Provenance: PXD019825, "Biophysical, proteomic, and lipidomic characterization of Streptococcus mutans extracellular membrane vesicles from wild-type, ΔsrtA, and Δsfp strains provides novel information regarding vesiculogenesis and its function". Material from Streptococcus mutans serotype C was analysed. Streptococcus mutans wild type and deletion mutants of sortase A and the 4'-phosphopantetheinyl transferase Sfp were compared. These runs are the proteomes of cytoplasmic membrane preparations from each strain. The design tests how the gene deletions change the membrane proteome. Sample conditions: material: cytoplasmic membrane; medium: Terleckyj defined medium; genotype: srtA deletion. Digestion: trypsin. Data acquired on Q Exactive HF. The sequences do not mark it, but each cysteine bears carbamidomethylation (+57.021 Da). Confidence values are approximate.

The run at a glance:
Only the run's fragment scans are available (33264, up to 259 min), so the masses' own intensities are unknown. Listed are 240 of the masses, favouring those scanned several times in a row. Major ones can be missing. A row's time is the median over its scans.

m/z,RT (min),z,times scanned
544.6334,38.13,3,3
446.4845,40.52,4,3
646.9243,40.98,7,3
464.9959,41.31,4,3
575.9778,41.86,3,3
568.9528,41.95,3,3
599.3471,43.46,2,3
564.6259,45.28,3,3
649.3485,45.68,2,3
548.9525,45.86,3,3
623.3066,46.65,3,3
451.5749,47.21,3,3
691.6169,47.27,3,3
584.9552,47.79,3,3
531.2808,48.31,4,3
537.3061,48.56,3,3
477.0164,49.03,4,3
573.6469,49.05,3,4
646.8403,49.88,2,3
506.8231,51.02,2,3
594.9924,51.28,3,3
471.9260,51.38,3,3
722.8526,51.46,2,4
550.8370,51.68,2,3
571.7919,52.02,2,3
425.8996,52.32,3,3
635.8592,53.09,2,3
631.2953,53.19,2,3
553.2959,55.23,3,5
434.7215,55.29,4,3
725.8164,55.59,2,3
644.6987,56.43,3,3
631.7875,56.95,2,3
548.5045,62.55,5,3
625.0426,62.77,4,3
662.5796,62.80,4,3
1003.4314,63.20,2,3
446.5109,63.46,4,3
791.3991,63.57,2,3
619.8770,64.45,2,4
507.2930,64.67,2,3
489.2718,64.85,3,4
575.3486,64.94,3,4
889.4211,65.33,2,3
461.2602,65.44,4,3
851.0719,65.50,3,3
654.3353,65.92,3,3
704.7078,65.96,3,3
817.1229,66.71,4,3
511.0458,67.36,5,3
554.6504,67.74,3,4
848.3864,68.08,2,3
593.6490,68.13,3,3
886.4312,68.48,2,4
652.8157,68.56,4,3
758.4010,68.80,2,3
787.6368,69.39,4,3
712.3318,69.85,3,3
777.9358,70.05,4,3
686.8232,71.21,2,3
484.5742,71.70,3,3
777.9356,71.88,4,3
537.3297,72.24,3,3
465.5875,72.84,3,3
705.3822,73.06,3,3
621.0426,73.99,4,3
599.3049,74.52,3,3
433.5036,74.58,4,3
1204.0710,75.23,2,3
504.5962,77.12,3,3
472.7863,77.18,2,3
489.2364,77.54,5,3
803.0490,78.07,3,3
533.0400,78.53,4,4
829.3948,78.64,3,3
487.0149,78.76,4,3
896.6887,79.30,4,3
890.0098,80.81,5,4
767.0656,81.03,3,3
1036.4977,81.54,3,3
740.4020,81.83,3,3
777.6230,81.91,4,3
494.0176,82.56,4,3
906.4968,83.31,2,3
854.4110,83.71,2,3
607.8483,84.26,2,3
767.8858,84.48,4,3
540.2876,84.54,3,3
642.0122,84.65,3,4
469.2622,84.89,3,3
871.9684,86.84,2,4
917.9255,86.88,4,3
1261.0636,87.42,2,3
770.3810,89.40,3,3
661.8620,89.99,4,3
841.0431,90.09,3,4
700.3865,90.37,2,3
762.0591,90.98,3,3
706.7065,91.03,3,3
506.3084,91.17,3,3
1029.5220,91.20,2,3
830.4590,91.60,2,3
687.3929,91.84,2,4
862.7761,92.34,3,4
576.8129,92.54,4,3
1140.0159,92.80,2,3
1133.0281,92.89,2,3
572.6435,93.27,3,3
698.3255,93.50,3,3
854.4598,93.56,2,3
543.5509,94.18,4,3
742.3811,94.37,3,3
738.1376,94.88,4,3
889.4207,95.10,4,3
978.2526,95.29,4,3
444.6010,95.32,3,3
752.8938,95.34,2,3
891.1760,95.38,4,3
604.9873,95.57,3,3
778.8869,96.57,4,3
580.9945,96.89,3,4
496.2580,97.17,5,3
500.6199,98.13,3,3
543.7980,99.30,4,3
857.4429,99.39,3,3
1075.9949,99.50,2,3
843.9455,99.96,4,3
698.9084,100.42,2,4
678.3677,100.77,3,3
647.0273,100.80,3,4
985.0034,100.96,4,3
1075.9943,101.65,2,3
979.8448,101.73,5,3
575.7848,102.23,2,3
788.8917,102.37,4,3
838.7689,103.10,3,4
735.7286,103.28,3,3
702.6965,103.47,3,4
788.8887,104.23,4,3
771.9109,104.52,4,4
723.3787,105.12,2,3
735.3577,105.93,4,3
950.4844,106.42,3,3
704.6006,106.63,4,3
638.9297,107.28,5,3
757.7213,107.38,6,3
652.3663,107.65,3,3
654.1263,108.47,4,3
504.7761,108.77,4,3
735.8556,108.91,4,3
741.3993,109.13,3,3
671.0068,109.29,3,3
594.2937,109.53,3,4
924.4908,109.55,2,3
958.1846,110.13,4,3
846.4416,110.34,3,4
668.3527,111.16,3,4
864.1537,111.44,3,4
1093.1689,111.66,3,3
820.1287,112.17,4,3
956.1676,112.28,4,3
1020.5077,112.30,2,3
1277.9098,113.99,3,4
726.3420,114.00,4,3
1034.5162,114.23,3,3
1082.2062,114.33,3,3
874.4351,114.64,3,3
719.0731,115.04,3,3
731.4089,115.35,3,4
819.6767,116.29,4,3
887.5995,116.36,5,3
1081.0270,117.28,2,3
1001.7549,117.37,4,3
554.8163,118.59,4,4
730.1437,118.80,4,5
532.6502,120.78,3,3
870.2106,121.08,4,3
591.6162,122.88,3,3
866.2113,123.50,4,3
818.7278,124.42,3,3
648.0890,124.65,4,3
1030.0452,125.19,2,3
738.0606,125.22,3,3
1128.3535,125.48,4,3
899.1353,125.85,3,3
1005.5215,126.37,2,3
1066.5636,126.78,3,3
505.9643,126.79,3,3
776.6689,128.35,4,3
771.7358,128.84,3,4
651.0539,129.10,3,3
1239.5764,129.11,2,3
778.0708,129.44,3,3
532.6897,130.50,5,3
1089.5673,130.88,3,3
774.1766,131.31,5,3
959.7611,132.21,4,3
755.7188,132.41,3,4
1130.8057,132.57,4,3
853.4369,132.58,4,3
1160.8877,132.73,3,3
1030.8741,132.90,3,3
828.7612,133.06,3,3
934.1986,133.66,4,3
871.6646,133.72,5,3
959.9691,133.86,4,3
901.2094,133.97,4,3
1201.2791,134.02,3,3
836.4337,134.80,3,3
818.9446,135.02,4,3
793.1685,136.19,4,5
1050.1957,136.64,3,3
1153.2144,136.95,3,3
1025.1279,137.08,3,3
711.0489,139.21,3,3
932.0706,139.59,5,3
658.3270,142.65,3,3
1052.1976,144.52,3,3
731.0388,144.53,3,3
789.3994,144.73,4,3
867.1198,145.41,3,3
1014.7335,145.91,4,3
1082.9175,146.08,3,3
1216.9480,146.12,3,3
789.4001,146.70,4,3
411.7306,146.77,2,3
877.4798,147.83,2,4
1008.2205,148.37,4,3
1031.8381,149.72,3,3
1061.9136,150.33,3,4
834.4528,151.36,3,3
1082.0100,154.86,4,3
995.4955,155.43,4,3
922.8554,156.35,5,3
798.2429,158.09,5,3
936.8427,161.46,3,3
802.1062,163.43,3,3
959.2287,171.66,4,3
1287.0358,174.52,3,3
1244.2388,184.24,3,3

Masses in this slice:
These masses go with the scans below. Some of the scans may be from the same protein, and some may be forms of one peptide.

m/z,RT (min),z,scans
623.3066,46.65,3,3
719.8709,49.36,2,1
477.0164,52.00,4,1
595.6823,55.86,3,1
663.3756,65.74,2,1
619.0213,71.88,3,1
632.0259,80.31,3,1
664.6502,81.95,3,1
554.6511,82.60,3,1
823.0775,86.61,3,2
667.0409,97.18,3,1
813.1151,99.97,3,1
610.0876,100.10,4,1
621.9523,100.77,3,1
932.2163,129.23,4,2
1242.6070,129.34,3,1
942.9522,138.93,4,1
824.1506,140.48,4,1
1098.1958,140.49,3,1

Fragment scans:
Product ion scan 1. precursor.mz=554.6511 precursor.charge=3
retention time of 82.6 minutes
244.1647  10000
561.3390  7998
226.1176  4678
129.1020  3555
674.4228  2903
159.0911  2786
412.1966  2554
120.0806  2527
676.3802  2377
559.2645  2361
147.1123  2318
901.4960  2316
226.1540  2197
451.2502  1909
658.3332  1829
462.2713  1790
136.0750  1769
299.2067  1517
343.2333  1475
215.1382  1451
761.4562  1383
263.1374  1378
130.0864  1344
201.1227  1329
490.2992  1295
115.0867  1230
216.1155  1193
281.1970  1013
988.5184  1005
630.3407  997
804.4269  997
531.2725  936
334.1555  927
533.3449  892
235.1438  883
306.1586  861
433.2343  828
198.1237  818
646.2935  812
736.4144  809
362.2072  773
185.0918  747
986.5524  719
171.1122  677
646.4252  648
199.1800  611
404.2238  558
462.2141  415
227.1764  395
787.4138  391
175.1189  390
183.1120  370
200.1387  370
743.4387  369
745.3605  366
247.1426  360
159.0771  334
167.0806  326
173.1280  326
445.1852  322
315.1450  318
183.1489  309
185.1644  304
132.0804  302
Possible peptides:
1) KAVYVISPQWFVPK (confidence 99%)
From: Protein DltD (dlt4, Q7BU39)
Labelled peaks:
- 244.1647: y2
- 561.3390: b5
- 226.1176: internal PQ
- 129.1020: y1-18
- 674.4228: b6
- 159.0911: immonium W
- 412.1966: internal PQW
- 120.0806: immonium F
- 676.3802: y5
- 559.2645: internal PQWF
- 147.1123: y1
- 901.4960: y7
- 226.1540: y2-18
- 451.2502: y7^2
- 658.3332: internal PQWFV
- 462.2713: b4
- 136.0750: immonium Y
- 299.2067: b3
- 343.2333: y3
- 761.4562: b7
- 263.1374: internal VY
- 130.0864: y1-17
- 201.1227: internal IS
- 490.2992: y4
- 281.1970: b3-18
- 988.5184: y8
- 804.4269: y6
- 334.1555: internal WF
- 533.3449: a5
- 235.1438: internal VY-28
- 306.1586: internal WF-28
- 198.1237: internal PQ-28
- 362.2072: internal VYV
- 185.0918: internal SP
- 986.5524: b9
- 171.1122: internal AV
- 646.4252: a6
- 462.2141: internal QWF
- 787.4138: y6-17
- 183.1120: b2-17
- 200.1387: b2
- 743.4387: b7-18
- 247.1426: internal FV
- 167.0806: internal SP-18
- 173.1280: internal IS-28
- 315.1450: internal QW

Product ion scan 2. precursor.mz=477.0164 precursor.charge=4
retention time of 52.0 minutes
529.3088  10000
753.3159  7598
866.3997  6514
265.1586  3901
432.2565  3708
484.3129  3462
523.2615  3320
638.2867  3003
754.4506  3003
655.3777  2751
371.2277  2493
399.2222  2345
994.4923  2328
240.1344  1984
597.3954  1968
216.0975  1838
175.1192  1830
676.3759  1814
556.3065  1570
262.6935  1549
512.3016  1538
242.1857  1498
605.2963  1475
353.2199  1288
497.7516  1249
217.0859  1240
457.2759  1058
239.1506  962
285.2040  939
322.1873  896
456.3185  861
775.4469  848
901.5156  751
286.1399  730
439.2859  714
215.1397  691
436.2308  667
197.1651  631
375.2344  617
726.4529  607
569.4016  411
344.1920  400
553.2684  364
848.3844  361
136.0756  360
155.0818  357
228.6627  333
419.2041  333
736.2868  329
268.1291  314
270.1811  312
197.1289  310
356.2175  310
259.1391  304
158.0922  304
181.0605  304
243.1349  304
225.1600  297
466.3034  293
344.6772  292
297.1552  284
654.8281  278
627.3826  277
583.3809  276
Possible peptides: unknown
Several fragments fit a peptide of similar m/z: KLGQEVVFPGVTR [z=3] - y1 175.1192, b2 242.1857, y3 375.2344, y4 432.2565, y5 529.3088, b5 556.3065, b6 655.3777, y6 676.3759, b7 754.4506, y7 775.4469, b8 901.5156

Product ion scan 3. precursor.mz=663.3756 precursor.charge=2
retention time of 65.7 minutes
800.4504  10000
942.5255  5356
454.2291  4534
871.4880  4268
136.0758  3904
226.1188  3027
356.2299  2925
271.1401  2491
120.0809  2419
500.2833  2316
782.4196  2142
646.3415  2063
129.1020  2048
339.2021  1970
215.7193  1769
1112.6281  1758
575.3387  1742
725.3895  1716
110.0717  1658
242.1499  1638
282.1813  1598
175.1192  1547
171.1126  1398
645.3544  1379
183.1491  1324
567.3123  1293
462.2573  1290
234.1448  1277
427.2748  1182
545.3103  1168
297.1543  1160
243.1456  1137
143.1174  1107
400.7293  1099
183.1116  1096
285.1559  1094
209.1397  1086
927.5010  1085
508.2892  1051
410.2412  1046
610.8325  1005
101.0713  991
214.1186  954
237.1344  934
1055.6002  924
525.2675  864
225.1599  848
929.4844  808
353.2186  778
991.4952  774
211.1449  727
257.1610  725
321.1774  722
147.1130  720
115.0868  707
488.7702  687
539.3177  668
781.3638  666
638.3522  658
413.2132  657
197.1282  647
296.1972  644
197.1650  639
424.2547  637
Possible peptides:
1) GGVGLAAPQLDISK (confidence 99%)
From: Peptide deformylase (def, Q8DWC2)
Labelled peaks:
- 800.4504: y7
- 942.5255: y9
- 454.2291: internal PQLD
- 871.4880: y8
- 271.1401: b4
- 129.1020: y1-18
- 339.2021: internal PQL
- 1112.6281: y11
- 575.3387: y5
- 242.1499: internal GLA
- 567.3123: internal PQLDI
- 462.2573: y4
- 234.1448: y2
- 297.1543: internal APQ
- 243.1456: a4
- 400.7293: y7^2
- 508.2892: b7-18
- 410.2412: internal APQL
- 101.0713: immonium Q
- 214.1186: b3
- 1055.6002: y10
- 353.2186: internal LAAP
- 147.1130: y1
Likely also present: HVNINRIEIMPTSQSFGPQPVER [z=4] - y1 175.1192, b2 237.1344, y4 500.2833, y6 725.3895, y7 782.4196, y8 929.4844

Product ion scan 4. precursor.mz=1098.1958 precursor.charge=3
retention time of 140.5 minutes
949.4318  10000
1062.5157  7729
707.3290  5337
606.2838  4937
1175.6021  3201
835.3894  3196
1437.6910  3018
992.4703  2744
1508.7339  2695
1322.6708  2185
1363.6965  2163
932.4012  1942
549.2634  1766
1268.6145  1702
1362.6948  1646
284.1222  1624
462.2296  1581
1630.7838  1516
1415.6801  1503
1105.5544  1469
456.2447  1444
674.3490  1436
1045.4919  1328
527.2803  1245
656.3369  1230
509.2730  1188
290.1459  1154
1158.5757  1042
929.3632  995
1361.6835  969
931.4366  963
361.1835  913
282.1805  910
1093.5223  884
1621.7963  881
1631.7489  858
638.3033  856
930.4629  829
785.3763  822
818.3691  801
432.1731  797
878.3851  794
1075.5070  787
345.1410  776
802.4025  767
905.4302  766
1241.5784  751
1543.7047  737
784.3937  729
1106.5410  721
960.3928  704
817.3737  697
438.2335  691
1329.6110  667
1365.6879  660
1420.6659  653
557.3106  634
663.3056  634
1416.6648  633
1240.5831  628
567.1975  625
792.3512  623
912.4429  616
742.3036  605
Possible peptides:
1) GTSPIAFQQYFSSEQLADFLLNQTGSTADR (confidence 99%)
From: Protein DltD (dlt4, Q7BU39)
Labelled peaks:
- 949.4318: y9
- 1062.5157: y10
- 707.3290: y7
- 606.2838: y6
- 1175.6021: y11
- 835.3894: y8
- 1437.6910: y13
- 1508.7339: y14
- 1322.6708: y12
- 932.4012: y9-17
- 549.2634: y5
- 462.2296: y4
- 456.2447: b5
- 674.3490: b7
- 1045.4919: y10-17
- 527.2803: b6
- 656.3369: b7-18
- 509.2730: b6-18
- 290.1459: y2
- 1158.5757: y11-17
- 361.1835: y3
- 282.1805: internal PIA
- 1093.5223: b10
- 1621.7963: y15
- 930.4629: b9
- 785.3763: b8-17
- 818.3691: y8-17
- 432.1731: internal SSEQ
- 1075.5070: b10-18
- 345.1410: internal SEQ
- 802.4025: b8
- 1241.5784: b11 13C
- 1543.7047: b14
- 784.3937: b8-18
- 817.3737: y8-18
- 438.2335: b5-18
- 1420.6659: y13-17
- 557.3106: internal PIAFQ
- 1240.5831: b11
- 912.4429: b9-18

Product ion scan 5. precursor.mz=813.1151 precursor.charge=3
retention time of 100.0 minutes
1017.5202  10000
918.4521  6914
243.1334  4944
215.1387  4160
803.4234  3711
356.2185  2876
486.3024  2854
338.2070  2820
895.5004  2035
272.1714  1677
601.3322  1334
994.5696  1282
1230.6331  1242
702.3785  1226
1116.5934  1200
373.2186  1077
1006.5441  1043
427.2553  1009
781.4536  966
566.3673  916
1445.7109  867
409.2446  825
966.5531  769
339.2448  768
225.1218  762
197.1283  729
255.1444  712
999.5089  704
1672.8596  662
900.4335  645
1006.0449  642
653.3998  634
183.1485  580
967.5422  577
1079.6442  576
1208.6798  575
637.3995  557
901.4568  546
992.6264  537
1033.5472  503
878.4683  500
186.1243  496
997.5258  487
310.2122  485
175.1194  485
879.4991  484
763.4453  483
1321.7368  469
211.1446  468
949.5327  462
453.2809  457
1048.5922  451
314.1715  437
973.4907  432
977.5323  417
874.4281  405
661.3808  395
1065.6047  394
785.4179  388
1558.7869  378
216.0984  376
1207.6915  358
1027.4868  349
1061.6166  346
Possible peptides:
1) ELLAPLKNLSQNVVDTTDLTPR (confidence 99%)
From: Nucleotide-binding protein SMU_1306c (SMU_1306c, Q8DTM7)
Labelled peaks:
- 1017.5202: y9
- 918.4521: y8
- 243.1334: b2
- 215.1387: a2
- 803.4234: y7
- 356.2185: b3
- 486.3024: y4
- 338.2070: b3-18
- 272.1714: y2
- 601.3322: y5
- 1230.6331: y11
- 702.3785: y6
- 1116.5934: y10
- 373.2186: y3
- 1006.5441: y18^2 13C
- 427.2553: b4
- 566.3673: internal PLKNL
- 1445.7109: y13
- 409.2446: b4-18
- 225.1218: b2-18
- 255.1444: y2-17
- 999.5089: y9-18
- 1672.8596: y15
- 900.4335: y8-18
- 1006.0449: y18^2
- 653.3998: internal PLKNLS
- 183.1485: internal PL-28
- 1079.6442: b10
- 637.3995: b6
- 992.6264: b9
- 997.5258: y18-17^2
- 175.1194: y1
- 1321.7368: b12
- 211.1446: internal PL
- 453.2809: internal PLKN
- 314.1715: internal VVD
- 661.3808: b12^2
- 785.4179: y7-18
- 1558.7869: y14
- 216.0984: internal SQ
- 1207.6915: b11

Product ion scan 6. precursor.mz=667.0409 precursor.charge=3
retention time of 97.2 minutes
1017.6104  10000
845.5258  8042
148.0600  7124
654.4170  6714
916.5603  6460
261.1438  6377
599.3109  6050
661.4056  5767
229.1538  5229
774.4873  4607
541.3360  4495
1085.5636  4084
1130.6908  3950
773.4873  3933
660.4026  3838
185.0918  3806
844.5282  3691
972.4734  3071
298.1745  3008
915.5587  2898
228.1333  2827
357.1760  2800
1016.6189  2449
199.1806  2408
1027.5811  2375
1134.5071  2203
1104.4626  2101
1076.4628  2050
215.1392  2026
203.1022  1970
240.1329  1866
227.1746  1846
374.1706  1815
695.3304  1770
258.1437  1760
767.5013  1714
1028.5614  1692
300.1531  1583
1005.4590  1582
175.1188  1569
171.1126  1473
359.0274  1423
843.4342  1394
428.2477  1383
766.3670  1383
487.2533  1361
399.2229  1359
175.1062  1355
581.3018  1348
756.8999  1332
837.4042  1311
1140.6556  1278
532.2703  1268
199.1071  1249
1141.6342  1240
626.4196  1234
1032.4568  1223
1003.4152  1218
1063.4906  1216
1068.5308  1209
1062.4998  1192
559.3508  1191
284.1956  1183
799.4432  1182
Possible peptides:
1) INEKNPFEIKEGLLLIE (confidence 99%)
From: Peptide deformylase (def, Q8DWC2)
Labelled peaks:
- 148.0600: y1
- 261.1438: y2
- 599.3109: b5
- 1085.5636: b9
- 972.4734: b8
- 228.1333: b2
- 357.1760: b3
- 374.1706: internal PFE
- 300.1531: internal EGL
- 843.4342: b7
- 428.2477: internal IKEG
- 487.2533: internal PFEI
- 581.3018: b5-18
- 756.8999: b13^2
- 1068.5308: b9-17
- 284.1956: internal GLL
Likely also present: TTLTAAITTVLAR [z=2] - y1 175.1188, b2 203.1022, y5 559.3508, y6 660.4026, y7 773.4873, y8 844.5282, y9 915.5587

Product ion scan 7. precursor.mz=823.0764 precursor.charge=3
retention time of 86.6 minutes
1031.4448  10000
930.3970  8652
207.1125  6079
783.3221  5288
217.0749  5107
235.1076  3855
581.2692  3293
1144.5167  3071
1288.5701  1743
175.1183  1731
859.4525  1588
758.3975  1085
Possible peptides:
1) SFLKKEDALFGSLTFSDNYER (confidence 90%)
From: Protein DltD (dlt4, Q7BU39)
Labelled peaks:
- 1031.4448: y8
- 930.3970: y7
- 207.1125: a2
- 783.3221: y6
- 235.1076: b2
- 581.2692: y4
- 1144.5167: y9
- 1288.5701: y11
- 175.1183: y1

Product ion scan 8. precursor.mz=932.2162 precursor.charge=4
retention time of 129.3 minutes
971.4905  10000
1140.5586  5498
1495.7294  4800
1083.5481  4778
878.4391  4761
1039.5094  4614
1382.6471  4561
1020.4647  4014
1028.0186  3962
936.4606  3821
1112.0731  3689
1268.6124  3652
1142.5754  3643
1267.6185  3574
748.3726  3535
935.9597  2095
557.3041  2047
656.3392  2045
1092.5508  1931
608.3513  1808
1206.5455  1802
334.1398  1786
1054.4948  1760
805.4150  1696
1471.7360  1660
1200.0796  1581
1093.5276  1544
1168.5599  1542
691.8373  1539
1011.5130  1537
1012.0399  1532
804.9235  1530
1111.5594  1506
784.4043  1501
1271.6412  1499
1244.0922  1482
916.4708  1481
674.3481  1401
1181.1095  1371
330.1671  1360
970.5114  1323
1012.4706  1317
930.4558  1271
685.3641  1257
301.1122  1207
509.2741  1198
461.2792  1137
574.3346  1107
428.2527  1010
Against scan 4, the neutral mass is about 433.27 Da heavier. Recurring here: that scan's b7, b9 and b10.
Possible peptides:
1) GTSPIAFQQYFSSEQLADFLLNQTGSTADRYAAK (confidence 90%)
From: Protein DltD (dlt4, Q7BU39)
Labelled peaks:
- 971.4905: y18^2
- 1140.5586: y11
- 1495.7294: y14
- 1083.5481: y20-17^2
- 878.4391: y16^2
- 1039.5094: y10
- 1382.6471: y13
- 1028.0186: y19^2
- 936.4606: y17^2 13C
- 1268.6124: y12
- 748.3726: y14^2
- 935.9597: y17^2
- 557.3041: internal PIAFQ
- 656.3392: b7-18
- 608.3513: y5
- 334.1398: internal ADF
- 1200.0796: y22^2
- 1093.5276: b10
- 691.8373: y13^2
- 804.9235: y15^2
- 784.4043: b8-18
- 674.3481: b7
- 930.4558: b9
- 685.3641: internal PIAFQQ
- 509.2741: b6-18

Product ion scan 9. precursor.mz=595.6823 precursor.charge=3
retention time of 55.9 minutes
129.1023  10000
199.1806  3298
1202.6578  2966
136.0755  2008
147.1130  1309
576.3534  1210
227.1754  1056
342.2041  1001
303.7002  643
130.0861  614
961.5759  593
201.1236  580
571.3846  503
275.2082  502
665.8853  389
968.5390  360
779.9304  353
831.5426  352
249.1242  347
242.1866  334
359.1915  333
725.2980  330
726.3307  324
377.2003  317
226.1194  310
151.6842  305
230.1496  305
Possible peptides:
1) LLDIKPSSNLQGMIKK (confidence 99%)
From: Protein DltD (dlt4, Q7BU39)
Labelled peaks:
- 129.1023: y1-18
- 199.1806: a2
- 1202.6578: y11
- 147.1130: y1
- 576.3534: y5
- 227.1754: b2
- 342.2041: b3
- 130.0861: y1-17
- 275.2082: y2
- 665.8853: y12^2
- 968.5390: b9
- 779.9304: y14^2
- 242.1866: internal IK

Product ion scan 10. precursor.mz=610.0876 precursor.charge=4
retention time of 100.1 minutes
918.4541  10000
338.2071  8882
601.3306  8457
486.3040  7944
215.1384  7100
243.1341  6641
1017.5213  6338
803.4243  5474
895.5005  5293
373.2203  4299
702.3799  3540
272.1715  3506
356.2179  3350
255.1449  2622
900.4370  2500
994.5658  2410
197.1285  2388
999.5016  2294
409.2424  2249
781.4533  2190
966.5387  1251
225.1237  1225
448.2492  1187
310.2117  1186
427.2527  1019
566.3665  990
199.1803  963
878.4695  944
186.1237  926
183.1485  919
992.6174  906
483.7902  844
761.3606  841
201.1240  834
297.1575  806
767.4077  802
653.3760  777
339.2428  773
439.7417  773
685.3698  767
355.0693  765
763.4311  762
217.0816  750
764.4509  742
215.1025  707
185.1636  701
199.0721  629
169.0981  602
Same neutral mass as scan 5, in a different charge state and at about the same time. Recurring here: that scan's y2, y3, y4, y5, y6, y7, y8 and y9.
Possible peptides:
1) ELLAPLKNLSQNVVDTTDLTPR (confidence 99%)
From: Nucleotide-binding protein SMU_1306c (SMU_1306c, Q8DTM7)
Labelled peaks:
- 918.4541: y8
- 338.2071: b3-18
- 601.3306: y5
- 486.3040: y4
- 215.1384: a2
- 243.1341: b2
- 1017.5213: y9
- 803.4243: y7
- 373.2203: y3
- 702.3799: y6
- 272.1715: y2
- 356.2179: b3
- 255.1449: y2-17
- 900.4370: y8-18
- 999.5016: y9-18
- 409.2424: b4-18
- 225.1237: b2-18
- 427.2527: b4
- 566.3665: internal PLKNL
- 992.6174: b9
- 201.1240: internal LS
- 217.0816: internal DT
- 215.1025: internal VD
- 199.0721: internal DT-18
- 169.0981: internal AP

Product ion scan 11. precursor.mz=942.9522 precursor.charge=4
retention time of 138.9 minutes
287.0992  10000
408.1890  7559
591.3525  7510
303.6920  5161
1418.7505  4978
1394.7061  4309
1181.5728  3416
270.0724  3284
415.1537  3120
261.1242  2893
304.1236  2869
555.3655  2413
Possible peptides:
1) NGDQPYFMQDTIHLGWN[Deamidated]GWLAFDKEVNPFLSK (confidence 30%)
2) NGDQPYFMQDTIHLGWNGWLAFDKEVNPFLSK at M+1 (confidence 20%)
3) NGDQPYFMQDTIHLGWNGWLAFDKEVN[Deamidated]PFLSK (confidence 5%)
Either deamidation, or the instrument picked a heavier isotope.
From: Protein DltD (dlt4, Q7BU39), if the peptide is right
Labelled peaks for the leading candidate:
- 287.0992: b3
- 408.1890: internal PYF
- 591.3525: y5
- 1394.7061: y12
- 270.0724: b3-17
- 415.1537: b4
- 261.1242: internal PY

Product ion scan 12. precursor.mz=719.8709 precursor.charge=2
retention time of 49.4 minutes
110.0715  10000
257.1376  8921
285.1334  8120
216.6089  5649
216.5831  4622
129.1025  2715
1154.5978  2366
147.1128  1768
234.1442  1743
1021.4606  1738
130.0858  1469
Possible peptides:
1) HFSYGTLSQIASK (confidence 90%)
From: Protein DltD (dlt4, Q7BU39)
Labelled peaks:
- 110.0715: immonium H
- 257.1376: a2
- 285.1334: b2
- 129.1025: y1-18
- 1154.5978: y11
- 147.1128: y1
- 234.1442: y2
- 1021.4606: b9
- 130.0858: y1-17

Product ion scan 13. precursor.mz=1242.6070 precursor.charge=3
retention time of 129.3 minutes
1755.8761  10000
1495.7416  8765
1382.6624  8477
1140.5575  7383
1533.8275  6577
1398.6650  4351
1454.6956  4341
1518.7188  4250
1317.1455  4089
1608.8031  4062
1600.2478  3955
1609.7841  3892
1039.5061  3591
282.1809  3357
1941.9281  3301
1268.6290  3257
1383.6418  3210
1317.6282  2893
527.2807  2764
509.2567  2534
The same neutral mass as scan 8, in a different charge state and at about the same time. Shared peaks include scan 8's y10, y11, y12, y13 and y14.
Possible peptides:
1) GTSPIAFQQYFSSEQLADFLLNQTGSTADRYAAK (confidence 90%)
From: Protein DltD (dlt4, Q7BU39)
Labelled peaks:
- 1755.8761: y16
- 1495.7416: y14
- 1382.6624: y13
- 1140.5575: y11
- 1398.6650: y25^2
- 1317.1455: y24^2
- 1608.8031: y15
- 1600.2478: y28^2
- 1039.5061: y10
- 282.1809: internal PIA
- 1941.9281: y18
- 1268.6290: y12
- 527.2807: b6

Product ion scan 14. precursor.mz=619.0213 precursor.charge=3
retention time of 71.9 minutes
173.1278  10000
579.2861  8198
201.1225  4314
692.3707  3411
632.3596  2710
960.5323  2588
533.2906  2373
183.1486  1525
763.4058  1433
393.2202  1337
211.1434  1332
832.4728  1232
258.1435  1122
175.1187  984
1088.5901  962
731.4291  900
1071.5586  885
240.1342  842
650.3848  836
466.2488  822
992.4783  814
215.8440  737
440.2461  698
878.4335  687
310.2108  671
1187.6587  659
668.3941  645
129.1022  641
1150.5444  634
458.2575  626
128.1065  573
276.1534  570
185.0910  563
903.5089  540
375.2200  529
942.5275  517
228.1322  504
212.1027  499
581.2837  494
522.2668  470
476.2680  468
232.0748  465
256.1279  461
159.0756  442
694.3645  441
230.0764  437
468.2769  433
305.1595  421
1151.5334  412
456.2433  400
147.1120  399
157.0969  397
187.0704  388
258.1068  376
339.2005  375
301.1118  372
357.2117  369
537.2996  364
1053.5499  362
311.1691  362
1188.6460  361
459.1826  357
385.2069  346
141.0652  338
Possible peptides:
1) TVVGTPIVQGATVVGTVEK (confidence 99%)
From: Large ribosomal subunit protein bL21 (rplU, Q8DUQ6)
Labelled peaks:
- 173.1278: a2
- 201.1225: b2
- 632.3596: y6
- 960.5323: y10
- 533.2906: y5
- 183.1486: internal PI-28
- 211.1434: internal PI
- 832.4728: y8
- 258.1435: y2-18
- 1088.5901: y11
- 731.4291: y7
- 1071.5586: y11-17
- 650.3848: b7-18
- 440.2461: b5-18
- 310.2108: internal PIV
- 1187.6587: y12
- 668.3941: b7
- 129.1022: y1-18
- 458.2575: b5
- 276.1534: y2
- 903.5089: y9
- 375.2200: y3
- 942.5275: y10-18
- 228.1322: internal VQ
- 476.2680: y4
- 256.1279: internal GTP
- 159.0756: internal GT
- 147.1120: y1
- 157.0969: internal VG
- 339.2005: b4-18
- 357.2117: b4
- 537.2996: b6-18
- 141.0652: internal GT-18
Likely also present: SITTACASANDAIGEAFR [z=3] - y1 175.1187, y3 393.2202, y4 522.2668, y5 579.2861, y6 692.3707, y7 763.4058, y8 878.4335, y9 992.4783, y11 1150.5444

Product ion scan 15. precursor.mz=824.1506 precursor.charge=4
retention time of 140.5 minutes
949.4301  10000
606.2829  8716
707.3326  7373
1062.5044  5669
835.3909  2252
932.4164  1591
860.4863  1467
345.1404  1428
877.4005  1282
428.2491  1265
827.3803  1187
Possible peptides:
1) GTSPIAFQQYFSSEQLADFLLNQTGSTADR at M+1 (confidence 60%)
From: Protein DltD (dlt4, Q7BU39), if the peptide is right
Labelled peaks:
- 949.4301: y9
- 606.2829: y6
- 707.3326: y7
- 1062.5044: y10
- 835.3909: y8
- 932.4164: y9-17
- 345.1404: internal SEQ

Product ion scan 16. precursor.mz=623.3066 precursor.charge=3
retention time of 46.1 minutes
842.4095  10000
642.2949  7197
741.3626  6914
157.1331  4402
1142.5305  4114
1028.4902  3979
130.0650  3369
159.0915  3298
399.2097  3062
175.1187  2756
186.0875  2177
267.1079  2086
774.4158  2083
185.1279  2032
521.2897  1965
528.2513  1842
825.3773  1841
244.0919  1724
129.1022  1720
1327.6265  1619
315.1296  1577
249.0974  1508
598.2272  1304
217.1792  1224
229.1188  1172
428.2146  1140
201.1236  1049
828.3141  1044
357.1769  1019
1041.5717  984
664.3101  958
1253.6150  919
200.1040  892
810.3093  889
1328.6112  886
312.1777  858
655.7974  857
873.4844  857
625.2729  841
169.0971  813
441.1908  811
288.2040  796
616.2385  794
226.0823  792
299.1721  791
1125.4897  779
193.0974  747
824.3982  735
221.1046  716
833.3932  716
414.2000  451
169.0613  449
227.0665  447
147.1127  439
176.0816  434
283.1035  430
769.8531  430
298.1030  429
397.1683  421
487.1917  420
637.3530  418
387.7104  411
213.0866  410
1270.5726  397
Possible peptides:
1) LAQDLGQNWTVNESHR (confidence 99%)
From: Nucleotide-binding protein SMU_1306c (SMU_1306c, Q8DTM7)
Labelled peaks:
- 842.4095: y7
- 642.2949: y5
- 741.3626: y6
- 157.1331: a2
- 1142.5305: y9
- 1028.4902: y8
- 159.0915: immonium W
- 399.2097: y3
- 175.1187: y1
- 186.0875: internal GQ
- 185.1279: b2
- 528.2513: y4
- 825.3773: y7-17
- 244.0919: internal QD
- 315.1296: internal AQD
- 229.1188: internal DL
- 428.2146: b4
- 201.1236: internal TV
- 357.1769: internal QDL
- 664.3101: y11^2
- 200.1040: internal AQ
- 312.1777: y2
- 655.7974: y11-17^2
- 625.2729: y5-17
- 299.1721: internal LGQ
- 824.3982: y7-18
- 833.3932: y14-18^2
- 414.2000: internal QDLG
- 769.8531: y13-17^2
Likely also present: EHGYEPDPAVHEIFTK [z=3] - y1 147.1127, b2 267.1079, b4 487.1917, b5 616.2385, y5 637.3530, y6 774.4158, b7 828.3141, y7 873.4844, y9 1041.5717

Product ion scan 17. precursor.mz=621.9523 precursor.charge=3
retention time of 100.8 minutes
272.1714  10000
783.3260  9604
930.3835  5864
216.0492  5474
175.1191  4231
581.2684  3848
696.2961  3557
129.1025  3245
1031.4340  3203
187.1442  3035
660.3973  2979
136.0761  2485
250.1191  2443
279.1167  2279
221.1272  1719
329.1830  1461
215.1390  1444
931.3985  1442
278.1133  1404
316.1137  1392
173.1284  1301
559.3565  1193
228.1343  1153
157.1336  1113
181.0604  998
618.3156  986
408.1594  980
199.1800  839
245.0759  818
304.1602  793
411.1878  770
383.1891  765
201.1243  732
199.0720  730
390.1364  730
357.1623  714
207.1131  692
Against scan 7, this peptide measures about 603.37 Da lighter. Shared peaks include scan 7's y1, y4, y6, y7 and y8.
Possible peptides:
1) EDALFGSLTFSDNYER (confidence 99%)
From: Protein DltD (dlt4, Q7BU39)
Labelled peaks:
- 783.3260: y6
- 930.3835: y7
- 175.1191: y1
- 581.2684: y4
- 696.2961: y5
- 1031.4340: y8
- 187.1442: internal LT-28
- 136.0761: immonium Y
- 250.1191: internal NY-28
- 215.1390: internal LT
- 278.1133: internal NY
- 316.1137: b3
- 173.1284: internal SL-28
- 245.0759: b2
- 304.1602: y2
- 411.1878: b4-18
- 201.1243: internal SL

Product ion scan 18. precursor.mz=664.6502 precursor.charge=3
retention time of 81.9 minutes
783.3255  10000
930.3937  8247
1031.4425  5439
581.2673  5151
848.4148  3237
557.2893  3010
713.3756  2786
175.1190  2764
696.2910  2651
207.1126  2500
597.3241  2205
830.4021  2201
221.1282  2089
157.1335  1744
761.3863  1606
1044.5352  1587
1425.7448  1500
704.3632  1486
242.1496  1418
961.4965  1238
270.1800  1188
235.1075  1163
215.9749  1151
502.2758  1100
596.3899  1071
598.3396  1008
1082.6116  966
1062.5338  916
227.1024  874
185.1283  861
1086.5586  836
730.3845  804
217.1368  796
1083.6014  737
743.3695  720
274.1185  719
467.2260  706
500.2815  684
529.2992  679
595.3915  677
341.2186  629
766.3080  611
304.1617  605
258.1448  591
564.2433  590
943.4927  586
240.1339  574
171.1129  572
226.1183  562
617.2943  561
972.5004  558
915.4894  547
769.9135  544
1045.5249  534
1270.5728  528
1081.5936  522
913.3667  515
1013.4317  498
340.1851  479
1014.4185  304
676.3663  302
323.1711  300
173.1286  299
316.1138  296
Against scan 17, the neutral mass is about 128.09 Da heavier. Recurring here: that scan's y1, y2, y4, y5, y6, y7 and y8.
Possible peptides:
1) KEDALFGSLTFSDNYER (confidence 99%)
From: Protein DltD (dlt4, Q7BU39)
Labelled peaks:
- 783.3255: y6
- 930.3937: y7
- 1031.4425: y8
- 581.2673: y4
- 848.4148: b8
- 557.2893: b5
- 175.1190: y1
- 696.2910: y5
- 207.1126: internal FS-28
- 830.4021: b8-18
- 157.1335: internal AL-28
- 761.3863: b7
- 1044.5352: b10-18
- 704.3632: b6
- 961.4965: b9
- 235.1075: internal FS
- 185.1283: internal AL
- 743.3695: b7-18
- 467.2260: y3
- 529.2992: a5
- 304.1617: y2
- 258.1448: b2
- 564.2433: y4-17
- 943.4927: b9-18
- 240.1339: b2-18
- 1045.5249: b10-17
- 1270.5728: y11-18
- 913.3667: y7-17
- 1013.4317: y8-18
- 1014.4185: y8-17
- 676.3663: a6
- 316.1138: internal EDA

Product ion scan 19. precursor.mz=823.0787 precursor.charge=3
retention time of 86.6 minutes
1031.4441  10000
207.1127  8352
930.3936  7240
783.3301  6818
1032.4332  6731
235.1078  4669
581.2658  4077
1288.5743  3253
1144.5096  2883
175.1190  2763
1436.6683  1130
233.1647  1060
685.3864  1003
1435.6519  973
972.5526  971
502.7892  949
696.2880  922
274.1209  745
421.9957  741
The same precursor as scan 7 and at about the same time. The peaks in common include that scan's b2, y1, y4, y6, y7, y8, y9 and y11.
Possible peptides:
1) SFLKKEDALFGSLTFSDNYER (confidence 99%)
From: Protein DltD (dlt4, Q7BU39)
Labelled peaks:
- 1031.4441: y8
- 207.1127: a2
- 930.3936: y7
- 783.3301: y6
- 235.1078: b2
- 581.2658: y4
- 1288.5743: y11
- 1144.5096: y9
- 175.1190: y1
- 1435.6519: y12
- 696.2880: y5

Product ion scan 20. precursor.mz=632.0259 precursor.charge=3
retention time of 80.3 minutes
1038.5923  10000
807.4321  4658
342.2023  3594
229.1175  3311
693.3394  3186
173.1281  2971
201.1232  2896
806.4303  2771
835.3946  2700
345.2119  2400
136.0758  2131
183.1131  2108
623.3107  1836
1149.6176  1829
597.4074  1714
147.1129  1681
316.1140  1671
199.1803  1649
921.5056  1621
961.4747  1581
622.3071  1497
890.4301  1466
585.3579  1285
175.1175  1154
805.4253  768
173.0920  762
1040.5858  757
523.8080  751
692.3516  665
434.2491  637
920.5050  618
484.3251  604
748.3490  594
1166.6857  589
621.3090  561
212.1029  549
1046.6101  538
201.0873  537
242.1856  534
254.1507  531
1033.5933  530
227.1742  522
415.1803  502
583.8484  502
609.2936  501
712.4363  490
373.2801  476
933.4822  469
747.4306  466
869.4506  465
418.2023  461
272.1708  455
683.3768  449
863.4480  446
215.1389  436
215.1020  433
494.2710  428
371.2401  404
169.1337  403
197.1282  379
Possible peptides:
1) LLDILAKQHGLSSEELK (confidence 65%)
From: HAD-IA family hydrolase (IGS65_004760, A0AAX1K6V8), if the peptide is right
Labelled peaks:
- 342.2023: b3
- 147.1129: y1
- 199.1803: a2
- 805.4253: y7
- 692.3516: y6
- 242.1856: y2-18
- 227.1742: b2

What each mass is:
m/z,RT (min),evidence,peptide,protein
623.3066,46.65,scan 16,LAQDLGQNWTVNESHR,SMU_1306c
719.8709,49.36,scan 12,HFSYGTLSQIASK,dlt4
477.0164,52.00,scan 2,unknown,-
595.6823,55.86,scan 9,LLDIKPSSNLQGMIKK,dlt4
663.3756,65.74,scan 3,GGVGLAAPQLDISK,def
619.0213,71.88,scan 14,TVVGTPIVQGATVVGTVEK,rplU
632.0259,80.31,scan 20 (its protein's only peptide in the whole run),LLDILAKQHGLSSEELK (uncertain),"HAD-IA family hydrolase (A0AAX1K6V8), if the peptide is right (rests on one peptide)"
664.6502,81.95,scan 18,KEDALFGSLTFSDNYER,dlt4
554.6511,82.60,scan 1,KAVYVISPQWFVPK,dlt4
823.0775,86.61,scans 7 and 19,SFLKKEDALFGSLTFSDNYER,dlt4
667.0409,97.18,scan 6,INEKNPFEIKEGLLLIE,def
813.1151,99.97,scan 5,ELLAPLKNLSQNVVDTTDLTPR,SMU_1306c
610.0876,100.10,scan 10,ELLAPLKNLSQNVVDTTDLTPR,SMU_1306c
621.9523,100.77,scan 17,EDALFGSLTFSDNYER,dlt4
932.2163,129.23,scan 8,GTSPIAFQQYFSSEQLADFLLNQTGSTADRYAAK,dlt4
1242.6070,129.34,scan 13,GTSPIAFQQYFSSEQLADFLLNQTGSTADRYAAK,dlt4
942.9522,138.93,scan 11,NGDQPYFMQDTIHLGWN[Deamidated]GWLAFDKEVNPFLSK (only a guess),"dlt4, if the peptide is right"
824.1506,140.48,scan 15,GTSPIAFQQYFSSEQLADFLLNQTGSTADR at M+1 (uncertain),"dlt4, if the peptide is right"
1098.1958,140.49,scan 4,GTSPIAFQQYFSSEQLADFLLNQTGSTADR,dlt4

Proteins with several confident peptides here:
- Scans 1, 4, 7, 8, 9, 12, 13, 17, 18 and 19: 8 peptides of Protein DltD (dlt4, Q7BU39). These scans cover residues 125-172, 174-189, 209-229 and 241-253 of its 421 residues. Scans 11 and 15 may belong here too.
- Scans 3 and 6: 2 peptides of Peptide deformylase (def, Q8DWC2). These scans cover residues 69-82 and 188-204 of its 204 residues.
- Scans 5, 10 and 16: 2 peptides of Nucleotide-binding protein SMU_1306c (SMU_1306c, Q8DTM7). These scans cover residues 128-149 and 269-284 of its 296 residues.